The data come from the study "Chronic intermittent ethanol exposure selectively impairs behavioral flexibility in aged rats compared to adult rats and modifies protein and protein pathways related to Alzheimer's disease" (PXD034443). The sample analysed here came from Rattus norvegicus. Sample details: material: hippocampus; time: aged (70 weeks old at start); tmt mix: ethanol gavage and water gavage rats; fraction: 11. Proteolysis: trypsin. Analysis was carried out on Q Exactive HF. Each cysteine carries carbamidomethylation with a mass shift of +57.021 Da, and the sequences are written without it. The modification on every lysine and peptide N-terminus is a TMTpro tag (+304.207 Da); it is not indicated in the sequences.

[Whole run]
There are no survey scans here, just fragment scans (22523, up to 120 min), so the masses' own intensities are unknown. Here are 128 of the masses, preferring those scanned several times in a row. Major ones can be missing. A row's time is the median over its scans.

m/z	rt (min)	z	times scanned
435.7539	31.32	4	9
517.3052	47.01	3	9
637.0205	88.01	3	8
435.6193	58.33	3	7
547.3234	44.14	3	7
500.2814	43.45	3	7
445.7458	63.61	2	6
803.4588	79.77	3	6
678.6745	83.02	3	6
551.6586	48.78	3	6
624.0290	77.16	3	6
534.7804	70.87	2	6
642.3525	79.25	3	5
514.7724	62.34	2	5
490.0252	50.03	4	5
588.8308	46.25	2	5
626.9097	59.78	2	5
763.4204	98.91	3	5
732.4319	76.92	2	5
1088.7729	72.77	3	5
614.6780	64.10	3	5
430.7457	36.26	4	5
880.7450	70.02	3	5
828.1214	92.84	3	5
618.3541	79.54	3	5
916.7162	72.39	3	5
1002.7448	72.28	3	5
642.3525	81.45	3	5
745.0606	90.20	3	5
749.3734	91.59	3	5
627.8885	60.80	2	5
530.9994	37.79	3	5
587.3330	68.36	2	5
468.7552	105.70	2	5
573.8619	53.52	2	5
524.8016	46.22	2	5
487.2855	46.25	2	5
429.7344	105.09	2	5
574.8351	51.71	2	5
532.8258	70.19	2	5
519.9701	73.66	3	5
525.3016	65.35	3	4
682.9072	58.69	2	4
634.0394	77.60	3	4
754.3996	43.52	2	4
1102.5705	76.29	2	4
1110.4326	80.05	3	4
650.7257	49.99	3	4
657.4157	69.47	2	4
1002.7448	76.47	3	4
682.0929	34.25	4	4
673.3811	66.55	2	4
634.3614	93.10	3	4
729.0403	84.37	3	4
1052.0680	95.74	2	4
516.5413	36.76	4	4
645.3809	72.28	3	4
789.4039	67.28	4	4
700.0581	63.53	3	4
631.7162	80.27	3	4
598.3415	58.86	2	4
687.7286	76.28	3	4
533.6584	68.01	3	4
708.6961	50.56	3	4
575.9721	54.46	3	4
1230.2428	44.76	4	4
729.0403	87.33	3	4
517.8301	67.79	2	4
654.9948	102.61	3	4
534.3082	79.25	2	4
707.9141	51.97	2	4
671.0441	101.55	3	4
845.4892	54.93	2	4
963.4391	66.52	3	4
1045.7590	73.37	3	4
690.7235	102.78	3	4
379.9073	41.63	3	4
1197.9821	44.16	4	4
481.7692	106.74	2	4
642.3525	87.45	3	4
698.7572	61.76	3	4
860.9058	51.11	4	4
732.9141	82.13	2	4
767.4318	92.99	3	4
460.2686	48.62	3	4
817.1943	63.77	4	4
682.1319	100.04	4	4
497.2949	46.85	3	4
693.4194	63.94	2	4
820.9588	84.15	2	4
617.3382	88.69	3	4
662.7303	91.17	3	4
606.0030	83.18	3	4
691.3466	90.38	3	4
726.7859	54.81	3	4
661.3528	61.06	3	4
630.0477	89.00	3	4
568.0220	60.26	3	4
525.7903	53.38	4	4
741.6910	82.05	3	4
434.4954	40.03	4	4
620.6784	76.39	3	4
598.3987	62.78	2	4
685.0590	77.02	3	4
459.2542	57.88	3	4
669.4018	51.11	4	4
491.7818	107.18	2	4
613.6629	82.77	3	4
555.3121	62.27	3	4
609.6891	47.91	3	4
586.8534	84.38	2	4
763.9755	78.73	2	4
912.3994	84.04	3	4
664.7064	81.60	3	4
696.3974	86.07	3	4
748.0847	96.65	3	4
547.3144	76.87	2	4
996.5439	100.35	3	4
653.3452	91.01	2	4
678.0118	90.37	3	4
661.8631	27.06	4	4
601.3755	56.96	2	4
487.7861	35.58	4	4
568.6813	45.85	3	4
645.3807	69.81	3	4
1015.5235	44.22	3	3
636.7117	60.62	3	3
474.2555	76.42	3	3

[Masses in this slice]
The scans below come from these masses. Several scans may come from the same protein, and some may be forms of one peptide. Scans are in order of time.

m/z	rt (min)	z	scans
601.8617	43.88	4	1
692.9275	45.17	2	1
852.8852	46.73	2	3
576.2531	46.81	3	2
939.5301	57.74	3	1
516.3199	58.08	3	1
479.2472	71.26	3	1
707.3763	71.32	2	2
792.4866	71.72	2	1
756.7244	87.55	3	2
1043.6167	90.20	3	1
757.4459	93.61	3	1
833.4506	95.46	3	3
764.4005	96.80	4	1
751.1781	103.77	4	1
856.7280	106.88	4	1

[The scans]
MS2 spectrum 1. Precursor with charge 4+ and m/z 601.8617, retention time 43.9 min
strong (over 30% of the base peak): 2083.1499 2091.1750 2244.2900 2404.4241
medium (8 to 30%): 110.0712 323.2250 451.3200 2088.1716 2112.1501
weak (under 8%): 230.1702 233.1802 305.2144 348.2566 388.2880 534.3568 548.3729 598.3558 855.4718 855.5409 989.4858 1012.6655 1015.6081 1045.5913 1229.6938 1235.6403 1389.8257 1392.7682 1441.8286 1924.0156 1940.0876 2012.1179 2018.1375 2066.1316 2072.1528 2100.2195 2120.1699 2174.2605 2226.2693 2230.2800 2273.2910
Best match: YKDYVDKEK
ID confidence: 0.90
From: G patch domain containing 8 (Gpatch8, A0A8I6G8E6)
Interpreted peaks:
m/z 305.2144: tag ion
m/z 451.3200: y1
m/z 1012.6655: y3
m/z 1015.6081: b3
m/z 1389.8257: y6
m/z 1392.7682: b6
m/z 2404.4241: parent

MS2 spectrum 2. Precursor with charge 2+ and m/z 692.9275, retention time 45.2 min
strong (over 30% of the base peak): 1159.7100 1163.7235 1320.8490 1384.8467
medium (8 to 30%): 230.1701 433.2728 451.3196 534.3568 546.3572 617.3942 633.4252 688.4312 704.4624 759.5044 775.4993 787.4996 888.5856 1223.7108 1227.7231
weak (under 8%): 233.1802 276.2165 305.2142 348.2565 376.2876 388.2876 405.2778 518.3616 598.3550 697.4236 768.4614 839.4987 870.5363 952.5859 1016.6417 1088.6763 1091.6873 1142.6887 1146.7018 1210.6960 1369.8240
Best match: QIAAVM(+15.99)K
ID confidence: 0.99
From: Aspartate aminotransferase, cytoplasmic (Got1, P13221)
Interpreted peaks:
m/z 305.2142: tag ion
m/z 405.2778: a1
m/z 433.2728: b1
m/z 451.3196: y1
m/z 518.3616: a2
m/z 534.3568: y2-CH4SO
m/z 546.3572: b2
m/z 598.3550: y2
m/z 617.3942: b3
m/z 633.4252: y3-CH4SO
m/z 688.4312: b4
m/z 697.4236: y3
m/z 704.4624: y4-CH4SO
m/z 759.5044: a5
m/z 768.4614: y4
m/z 775.4993: y5-CH4SO
m/z 787.4996: b5
m/z 839.4987: y5
m/z 870.5363: b6-CH4SO
m/z 888.5856: y6-CH4SO
m/z 952.5859: y6
m/z 1384.8467: parent

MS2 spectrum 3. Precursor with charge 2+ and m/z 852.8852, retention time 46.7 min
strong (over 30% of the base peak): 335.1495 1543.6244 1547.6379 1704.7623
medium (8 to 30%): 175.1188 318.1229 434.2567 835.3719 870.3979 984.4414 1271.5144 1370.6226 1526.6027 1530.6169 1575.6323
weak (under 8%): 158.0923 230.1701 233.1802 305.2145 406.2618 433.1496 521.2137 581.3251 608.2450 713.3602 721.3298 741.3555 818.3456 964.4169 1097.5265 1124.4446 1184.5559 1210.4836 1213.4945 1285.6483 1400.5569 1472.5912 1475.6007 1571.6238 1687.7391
Best match: EFCENLSADCR
ID confidence: 0.99
From: Protein phosphatase 2 scaffold subunit A alpha (Ppp2r1a, A0ABK0M661)
Interpreted peaks:
m/z 158.0923: y1-NH3
m/z 175.1188: y1
m/z 305.2145: tag ion
m/z 318.1229: y2-NH3
m/z 335.1495: y2
m/z 406.2618: a1
m/z 433.1496: y3-NH3
m/z 434.2567: b1
m/z 521.2137: y4
m/z 581.3251: b2
m/z 608.2450: y5
m/z 713.3602: a3
m/z 721.3298: y6
m/z 741.3555: b3
m/z 818.3456: y7-NH3
m/z 835.3719: y7
m/z 870.3979: b4
m/z 964.4169: y8
m/z 984.4414: b5
m/z 1097.5265: b6
m/z 1124.4446: y9
m/z 1184.5559: b7
m/z 1271.5144: y10
m/z 1370.6226: b9
m/z 1704.7623: parent

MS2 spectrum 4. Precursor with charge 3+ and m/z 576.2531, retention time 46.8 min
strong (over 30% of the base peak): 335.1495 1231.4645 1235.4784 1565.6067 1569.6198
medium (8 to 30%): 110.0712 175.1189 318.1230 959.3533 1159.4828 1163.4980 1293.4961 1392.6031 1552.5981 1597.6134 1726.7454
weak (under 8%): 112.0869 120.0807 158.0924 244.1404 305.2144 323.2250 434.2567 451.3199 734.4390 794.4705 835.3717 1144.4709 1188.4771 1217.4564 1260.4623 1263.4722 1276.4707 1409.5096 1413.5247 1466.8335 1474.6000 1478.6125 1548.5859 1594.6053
Best match: EFCENLSADCR + a sodium ion in place of a proton (+21.982 Da) (site open)
ID confidence: 0.40
From: Protein phosphatase 2 scaffold subunit A alpha (Ppp2r1a, A0ABK0M661), if the peptide is right
Interpreted peaks:
m/z 112.0869: immonium R-NH3
m/z 120.0807: immonium F
m/z 158.0924: y1-NH3
m/z 175.1189: y1
m/z 305.2144: tag ion
m/z 318.1230: y2-NH3
m/z 335.1495: y2
m/z 434.2567: b1
m/z 835.3717: y7
m/z 1276.4707: y10-NH3
m/z 1293.4961: y10
m/z 1392.6031: b9
m/z 1726.7454: parent

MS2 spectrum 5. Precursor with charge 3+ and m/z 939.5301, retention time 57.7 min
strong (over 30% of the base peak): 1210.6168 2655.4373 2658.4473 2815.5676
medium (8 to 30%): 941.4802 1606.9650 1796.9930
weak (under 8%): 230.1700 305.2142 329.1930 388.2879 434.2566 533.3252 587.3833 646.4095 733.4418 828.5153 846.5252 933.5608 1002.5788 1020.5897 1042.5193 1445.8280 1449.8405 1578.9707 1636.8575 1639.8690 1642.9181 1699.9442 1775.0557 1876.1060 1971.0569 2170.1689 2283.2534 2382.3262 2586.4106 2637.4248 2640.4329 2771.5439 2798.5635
Best match: EVLSLSSPGKPATPGAATAGSPGR
ID confidence: 0.99
From: Adhesion G protein-coupled receptor B2 (Adgrb2, D3ZN99)
Interpreted peaks:
m/z 305.2142: tag ion
m/z 329.1930: y3
m/z 434.2566: b1
m/z 533.3252: b2
m/z 587.3833: int. PGK
m/z 646.4095: b3
m/z 733.4418: b4
m/z 828.5153: b5-H2O
m/z 846.5252: b5
m/z 933.5608: b6
m/z 941.4802: y11
m/z 1002.5788: b7-H2O
m/z 1020.5897: b7
m/z 1042.5193: y12
m/z 1210.6168: y14
m/z 1578.9707: a10
m/z 1606.9650: b10
m/z 1642.9181: y15
m/z 1699.9442: y16
m/z 1775.0557: b12
m/z 1796.9930: y17
m/z 1876.1060: b13
m/z 1971.0569: y19

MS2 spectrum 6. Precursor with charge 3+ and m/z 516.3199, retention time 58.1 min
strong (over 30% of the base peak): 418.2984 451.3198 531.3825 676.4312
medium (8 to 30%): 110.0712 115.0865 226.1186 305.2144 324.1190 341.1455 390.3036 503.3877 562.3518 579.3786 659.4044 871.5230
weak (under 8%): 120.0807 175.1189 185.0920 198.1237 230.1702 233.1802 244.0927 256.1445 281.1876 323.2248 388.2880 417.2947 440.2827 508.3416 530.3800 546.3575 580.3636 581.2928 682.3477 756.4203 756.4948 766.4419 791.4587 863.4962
Best match: LLPQDPQK
ID confidence: 0.99
From: Maleylacetoacetate isomerase (Gstz1, P57113)
Interpreted peaks:
m/z 198.1237: int. PQ-CO
m/z 226.1186: int. PQ
m/z 244.0927: int. QD
m/z 305.2144: tag ion
m/z 341.1455: int. PQD
m/z 390.3036: a1
m/z 418.2984: b1
m/z 451.3198: y1
m/z 503.3877: a2
m/z 531.3825: b2
m/z 562.3518: y2-NH3
m/z 579.3786: y2
m/z 659.4044: y3-NH3
m/z 676.4312: y3
m/z 756.4948: b4
m/z 791.4587: y4
m/z 871.5230: b5

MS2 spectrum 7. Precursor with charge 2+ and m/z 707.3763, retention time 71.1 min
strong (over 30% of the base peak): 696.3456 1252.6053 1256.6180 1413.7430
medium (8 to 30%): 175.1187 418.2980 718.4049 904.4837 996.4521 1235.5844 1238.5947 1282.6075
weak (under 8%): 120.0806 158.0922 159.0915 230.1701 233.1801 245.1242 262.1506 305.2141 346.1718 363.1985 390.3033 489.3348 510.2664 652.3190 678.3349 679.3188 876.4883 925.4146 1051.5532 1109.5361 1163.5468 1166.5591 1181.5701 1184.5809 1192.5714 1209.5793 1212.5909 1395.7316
Best match: LAGGDWFTSR
ID confidence: 0.99
From: Protein phosphatase 2 scaffold subunit A alpha (Ppp2r1a, A0ABK0M661)
Interpreted peaks:
m/z 120.0806: immonium F
m/z 158.0922: y1-NH3
m/z 159.0915: immonium W
m/z 175.1187: y1
m/z 245.1242: y2-NH3
m/z 262.1506: y2
m/z 305.2141: tag ion
m/z 346.1718: y3-NH3
m/z 363.1985: y3
m/z 390.3033: a1
m/z 418.2980: b1
m/z 489.3348: b2
m/z 510.2664: y4
m/z 678.3349: y5-H2O
m/z 679.3188: y5-NH3
m/z 696.3456: y5
m/z 718.4049: b5
m/z 876.4883: a6
m/z 904.4837: b6
m/z 925.4146: y8
m/z 996.4521: y9
m/z 1051.5532: b7
m/z 1413.7430: parent

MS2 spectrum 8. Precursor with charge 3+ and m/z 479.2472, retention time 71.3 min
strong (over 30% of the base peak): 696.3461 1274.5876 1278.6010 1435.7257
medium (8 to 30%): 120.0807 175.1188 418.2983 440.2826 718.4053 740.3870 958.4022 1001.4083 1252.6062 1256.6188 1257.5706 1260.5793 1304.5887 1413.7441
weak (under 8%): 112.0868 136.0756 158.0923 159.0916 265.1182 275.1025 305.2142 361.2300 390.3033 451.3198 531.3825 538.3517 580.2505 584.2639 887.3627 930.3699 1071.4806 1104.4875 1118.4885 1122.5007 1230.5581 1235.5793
Best match: LAGGDWFTSR with a sodium ion in place of a proton (+21.982 Da); the site is not settled
ID confidence: 0.40
From: Protein phosphatase 2 scaffold subunit A alpha (Ppp2r1a, A0ABK0M661), if the peptide is right
Interpreted peaks:
m/z 112.0868: immonium R-NH3
m/z 120.0807: immonium F
m/z 158.0923: y1-NH3
m/z 159.0916: immonium W
m/z 175.1188: y1
m/z 305.2142: tag ion
m/z 390.3033: a1
m/z 418.2983: b1
m/z 696.3461: y5
m/z 740.3870: b5
m/z 930.3699: y8-NH3
m/z 1001.4083: y9-NH3
m/z 1435.7257: parent

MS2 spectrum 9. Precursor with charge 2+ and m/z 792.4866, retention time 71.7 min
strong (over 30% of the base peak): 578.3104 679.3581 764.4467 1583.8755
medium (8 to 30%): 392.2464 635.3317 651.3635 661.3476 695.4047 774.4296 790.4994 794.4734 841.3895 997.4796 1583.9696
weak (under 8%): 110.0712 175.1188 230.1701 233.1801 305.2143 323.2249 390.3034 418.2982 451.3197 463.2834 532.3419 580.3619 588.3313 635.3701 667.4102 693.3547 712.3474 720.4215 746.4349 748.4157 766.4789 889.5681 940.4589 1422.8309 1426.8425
Best match: LNYVPLEK
ID confidence: 0.90
From: Probable ATP-dependent RNA helicase DDX46 (Ddx46, Q62780)
Interpreted peaks:
m/z 305.2143: tag ion
m/z 390.3034: a1
m/z 418.2982: b1
m/z 451.3197: y1
m/z 532.3419: b2
m/z 580.3619: y2
m/z 667.4102: a3
m/z 695.4047: b3
m/z 766.4789: a4
m/z 790.4994: y4
m/z 794.4734: b4
m/z 889.5681: y5
m/z 1583.9696: parent

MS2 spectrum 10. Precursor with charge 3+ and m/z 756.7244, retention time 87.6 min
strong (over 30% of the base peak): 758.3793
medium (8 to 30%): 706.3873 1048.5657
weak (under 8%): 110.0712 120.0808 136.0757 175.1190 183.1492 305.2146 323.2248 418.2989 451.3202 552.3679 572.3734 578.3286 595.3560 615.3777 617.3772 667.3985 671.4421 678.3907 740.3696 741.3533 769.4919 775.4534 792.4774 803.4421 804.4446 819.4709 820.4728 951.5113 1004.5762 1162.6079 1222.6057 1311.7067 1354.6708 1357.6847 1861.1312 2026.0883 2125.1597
Best match: LCQLCQNPFGEPVFVR
ID confidence: 0.90
From: Transforming growth factor, beta receptor associated protein 1 (Tgfbrap1, A0A0G2JV19)
Interpreted peaks:
m/z 120.0808: immonium F
m/z 175.1190: y1
m/z 305.2146: tag ion
m/z 418.2989: b1
m/z 578.3286: b2
m/z 617.3772: y5
m/z 678.3907: a3
m/z 706.3873: b3
m/z 803.4421: y7
m/z 819.4709: b4

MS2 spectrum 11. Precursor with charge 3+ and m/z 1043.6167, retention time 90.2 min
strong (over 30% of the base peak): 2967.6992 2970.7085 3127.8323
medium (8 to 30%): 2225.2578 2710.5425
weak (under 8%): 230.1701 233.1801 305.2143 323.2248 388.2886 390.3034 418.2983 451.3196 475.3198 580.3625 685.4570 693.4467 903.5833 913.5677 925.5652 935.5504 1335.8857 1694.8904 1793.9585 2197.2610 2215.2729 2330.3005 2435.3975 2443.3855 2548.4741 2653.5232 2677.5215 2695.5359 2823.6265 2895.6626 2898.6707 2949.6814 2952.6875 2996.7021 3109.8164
Best match: IGPILDNSTLQSEVKPILEK, carrying a sodium ion in place of a proton (+21.982 Da) at an undetermined site
ID confidence: 0.40
From: Protein phosphatase 2 scaffold subunit A alpha (Ppp2r1a, A0ABK0M661), if the peptide is right
Interpreted peaks:
m/z 305.2143: tag ion
m/z 390.3034: a1
m/z 418.2983: b1
m/z 451.3196: y1
m/z 475.3198: b2
m/z 580.3625: y2
m/z 685.4570: b4
m/z 693.4467: y3
m/z 903.5833: y5
m/z 913.5677: b6
m/z 1335.8857: y6
m/z 1694.8904: b13
m/z 1793.9585: b14

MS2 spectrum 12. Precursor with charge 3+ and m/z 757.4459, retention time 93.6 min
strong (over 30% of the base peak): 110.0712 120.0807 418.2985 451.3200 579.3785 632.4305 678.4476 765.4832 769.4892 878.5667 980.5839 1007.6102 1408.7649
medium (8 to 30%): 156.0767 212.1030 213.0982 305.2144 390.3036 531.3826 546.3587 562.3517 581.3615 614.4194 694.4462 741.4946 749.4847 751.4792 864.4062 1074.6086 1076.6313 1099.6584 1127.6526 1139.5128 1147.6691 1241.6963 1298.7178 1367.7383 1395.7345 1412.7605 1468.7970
Best match: IYLAIESANELAVQK
ID confidence: 0.99
From: Probable ATP-dependent RNA helicase DDX46 (Ddx46, Q62780)
Interpreted peaks:
m/z 305.2144: tag ion
m/z 390.3036: a1
m/z 418.2985: b1
m/z 451.3200: y1
m/z 562.3517: y2-NH3
m/z 579.3785: y2
m/z 581.3615: b2
m/z 678.4476: y3
m/z 694.4462: b3
m/z 749.4847: y4
m/z 765.4832: b4
m/z 878.5667: b5
m/z 1007.6102: b6
m/z 1076.6313: b7-H2O
m/z 1147.6691: b8-H2O
m/z 1408.7649: b10

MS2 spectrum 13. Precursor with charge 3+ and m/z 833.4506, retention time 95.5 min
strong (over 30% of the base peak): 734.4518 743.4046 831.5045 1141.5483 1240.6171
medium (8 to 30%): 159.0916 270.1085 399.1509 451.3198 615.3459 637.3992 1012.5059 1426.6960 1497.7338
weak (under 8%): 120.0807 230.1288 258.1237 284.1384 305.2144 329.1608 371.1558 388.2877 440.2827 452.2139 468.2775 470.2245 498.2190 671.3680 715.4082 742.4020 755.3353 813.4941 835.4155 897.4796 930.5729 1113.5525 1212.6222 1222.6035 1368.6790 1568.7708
Best match: YFQPGDEVWAAVPPWK
ID confidence: 0.99
From: Reticulon 4 interacting protein 1 (Rtn4ip1, A0ABK0LH61)
Interpreted peaks:
m/z 120.0807: immonium F
m/z 159.0916: immonium W
m/z 230.1288: int. WA-CO
m/z 258.1237: int. WA
m/z 270.1085: int. PGD
m/z 284.1384: int. PW
m/z 305.2144: tag ion
m/z 329.1608: int. WAA
m/z 399.1509: int. PGDE
m/z 440.2827: a1
m/z 451.3198: y1
m/z 468.2775: b1
m/z 498.2190: int. PGDEV
m/z 615.3459: b2
m/z 637.3992: y2
m/z 715.4082: a3
m/z 734.4518: y3
m/z 743.4046: b3
m/z 813.4941: y4-H2O
m/z 831.5045: y4
m/z 897.4796: b5
m/z 930.5729: y5
m/z 1012.5059: b6
m/z 1113.5525: a7
m/z 1141.5483: b7
m/z 1212.6222: a8
m/z 1222.6035: b8-H2O
m/z 1240.6171: b8
m/z 1426.6960: b9
m/z 1497.7338: b10
m/z 1568.7708: b11

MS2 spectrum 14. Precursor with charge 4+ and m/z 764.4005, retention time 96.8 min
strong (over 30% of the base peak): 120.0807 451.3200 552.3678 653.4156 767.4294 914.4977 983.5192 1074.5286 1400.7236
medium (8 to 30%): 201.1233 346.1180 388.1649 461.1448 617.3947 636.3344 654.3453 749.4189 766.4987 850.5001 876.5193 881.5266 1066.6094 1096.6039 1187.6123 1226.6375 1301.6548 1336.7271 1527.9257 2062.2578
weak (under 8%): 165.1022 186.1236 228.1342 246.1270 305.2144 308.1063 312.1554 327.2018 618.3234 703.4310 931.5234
Best match: M(+15.99)TTLFCINVLSEVCGQDITTK
ID confidence: 0.99
From: Protein phosphatase 2 scaffold subunit A alpha (Ppp2r1a, A0ABK0M661)
Interpreted peaks:
m/z 120.0807: immonium F
m/z 201.1233: int. LS
m/z 228.1342: int. IN
m/z 305.2144: tag ion
m/z 308.1063: int. FC
m/z 327.2018: int. INV
m/z 346.1180: int. CGQ
m/z 388.1649: int. CIN
m/z 451.3200: y1
m/z 461.1448: int. CGQD
m/z 552.3678: y2
m/z 636.3344: b3-H2O
m/z 653.4156: y3
m/z 654.3453: b3
m/z 703.4310: b4-CH4SO
m/z 749.4189: b4-H2O
m/z 766.4987: y4
m/z 767.4294: b4
m/z 850.5001: b5-CH4SO
m/z 881.5266: y5
m/z 914.4977: b5
m/z 1066.6094: y7
m/z 1074.5286: b6
m/z 1187.6123: b7
m/z 1226.6375: y8
m/z 1301.6548: b8
m/z 1336.7271: b9-CH4SO
m/z 1400.7236: b9

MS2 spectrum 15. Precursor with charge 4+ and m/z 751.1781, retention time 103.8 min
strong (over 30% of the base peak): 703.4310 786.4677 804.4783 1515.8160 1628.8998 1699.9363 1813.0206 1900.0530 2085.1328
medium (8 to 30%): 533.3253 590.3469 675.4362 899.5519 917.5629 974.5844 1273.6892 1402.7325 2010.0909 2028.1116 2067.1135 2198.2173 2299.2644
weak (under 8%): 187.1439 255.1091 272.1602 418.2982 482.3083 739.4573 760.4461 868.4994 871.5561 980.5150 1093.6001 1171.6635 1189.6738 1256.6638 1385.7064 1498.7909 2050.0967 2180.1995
Best match: IDGITIGQSLAILEYLEETRPIPR
ID confidence: 0.99
From: Maleylacetoacetate isomerase (Gstz1, P57113)
Interpreted peaks:
m/z 272.1602: int. GIT
m/z 418.2982: b1
m/z 482.3083: y4
m/z 533.3253: b2
m/z 590.3469: b3
m/z 675.4362: a4
m/z 703.4310: b4
m/z 739.4573: y6
m/z 786.4677: b5-H2O
m/z 804.4783: b5
m/z 868.4994: y7
m/z 899.5519: b6-H2O
m/z 917.5629: b6
m/z 974.5844: b7
m/z 980.5150: y8-NH3
m/z 1093.6001: y9-NH3
m/z 1171.6635: b9-H2O
m/z 1189.6738: b9
m/z 1256.6638: y10-NH3
m/z 1273.6892: y10
m/z 1385.7064: y11-NH3
m/z 1402.7325: y11
m/z 1498.7909: y12-NH3
m/z 1515.8160: y12
m/z 1628.8998: y13
m/z 1699.9363: y14
m/z 1813.0206: y15
m/z 1900.0530: y16
m/z 2010.0909: y17-H2O
m/z 2028.1116: y17
m/z 2067.1135: y18-H2O
m/z 2085.1328: y18
m/z 2180.1995: y19-H2O
m/z 2198.2173: y19
m/z 2299.2644: y20

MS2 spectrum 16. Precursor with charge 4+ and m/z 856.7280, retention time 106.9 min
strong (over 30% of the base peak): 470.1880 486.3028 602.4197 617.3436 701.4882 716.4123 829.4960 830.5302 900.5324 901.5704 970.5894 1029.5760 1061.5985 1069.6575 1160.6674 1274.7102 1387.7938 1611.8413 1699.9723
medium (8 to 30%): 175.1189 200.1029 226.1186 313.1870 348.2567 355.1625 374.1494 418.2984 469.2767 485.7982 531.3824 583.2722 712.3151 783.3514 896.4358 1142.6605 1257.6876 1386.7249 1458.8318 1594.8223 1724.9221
Best match: LLAVEACVNIAQLLPQEDLEALVMPTLR
ID confidence: 0.99
From: Protein phosphatase 2 scaffold subunit A alpha (Ppp2r1a, A0ABK0M661)
Interpreted peaks:
m/z 175.1189: y1
m/z 200.1029: int. AQ
m/z 226.1186: int. PQ
m/z 313.1870: int. IAQ
m/z 355.1625: int. PQE
m/z 374.1494: int. CVN
m/z 418.2984: b1
m/z 469.2767: y4-NH3
m/z 470.1880: int. PQED
m/z 486.3028: y4
m/z 531.3824: b2
m/z 583.2722: int. PQEDL
m/z 602.4197: b3
m/z 617.3436: y5
m/z 701.4882: b4
m/z 712.3151: int. PQEDLE
m/z 716.4123: y6
m/z 829.4960: y7
m/z 830.5302: b5
m/z 900.5324: y8
m/z 901.5704: b6
m/z 1029.5760: y9
m/z 1061.5985: b7
m/z 1142.6605: y10
m/z 1160.6674: b8
m/z 1257.6876: y11
m/z 1274.7102: b9
m/z 1386.7249: y12
m/z 1387.7938: b10
m/z 1458.8318: b11
m/z 1594.8223: y14-NH3
m/z 1611.8413: y14
m/z 1699.9723: b13
m/z 1724.9221: y15

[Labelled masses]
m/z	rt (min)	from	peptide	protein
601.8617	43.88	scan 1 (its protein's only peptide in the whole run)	YKDYVDKEK	Gpatch8 (rests on one peptide)
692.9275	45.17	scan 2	QIAAVM(+15.99)K	Got1
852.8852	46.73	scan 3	EFCENLSADCR	Ppp2r1a
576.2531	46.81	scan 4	EFCENLSADCR with a sodium ion in place of a proton (+21.982 Da); the site is not settled (only a guess)	Ppp2r1a, if the peptide is right
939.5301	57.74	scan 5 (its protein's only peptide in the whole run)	EVLSLSSPGKPATPGAATAGSPGR	Adgrb2 (rests on one peptide)
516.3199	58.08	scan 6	LLPQDPQK	Gstz1
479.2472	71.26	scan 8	LAGGDWFTSR + a sodium ion in place of a proton (+21.982 Da) (site open) (only a guess)	Ppp2r1a, if the peptide is right
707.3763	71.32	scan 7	LAGGDWFTSR	Ppp2r1a
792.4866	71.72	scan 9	LNYVPLEK	Ddx46
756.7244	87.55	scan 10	LCQLCQNPFGEPVFVR	Tgfbrap1
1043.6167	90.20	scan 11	IGPILDNSTLQSEVKPILEK with a sodium ion in place of a proton (+21.982 Da) (unlocalised) (only a guess)	Ppp2r1a, if the peptide is right
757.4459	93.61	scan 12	IYLAIESANELAVQK	Ddx46
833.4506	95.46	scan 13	YFQPGDEVWAAVPPWK	Rtn4ip1
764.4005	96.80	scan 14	M(+15.99)TTLFCINVLSEVCGQDITTK	Ppp2r1a
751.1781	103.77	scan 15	IDGITIGQSLAILEYLEETRPIPR	Gstz1
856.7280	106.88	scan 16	LLAVEACVNIAQLLPQEDLEALVMPTLR	Ppp2r1a

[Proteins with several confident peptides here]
- Scans 3, 7, 14 and 16: 4 peptides of Protein phosphatase 2 scaffold subunit A alpha (Ppp2r1a, A0ABK0M661). These scans cover residues 135-144, 222-249, 308-318 and 499-519 of its 593 residues. Scans 4, 8 and 11 may belong here too.
- Scans 6 and 15: 2 peptides of Maleylacetoacetate isomerase (Gstz1, P57113). These scans cover residues 64-95 of its 216 residues.
- Scans 9 and 12: 2 peptides of Probable ATP-dependent RNA helicase DDX46 (Ddx46, Q62780). These scans cover residues 909-916 and 987-1001 of its 1032 residues.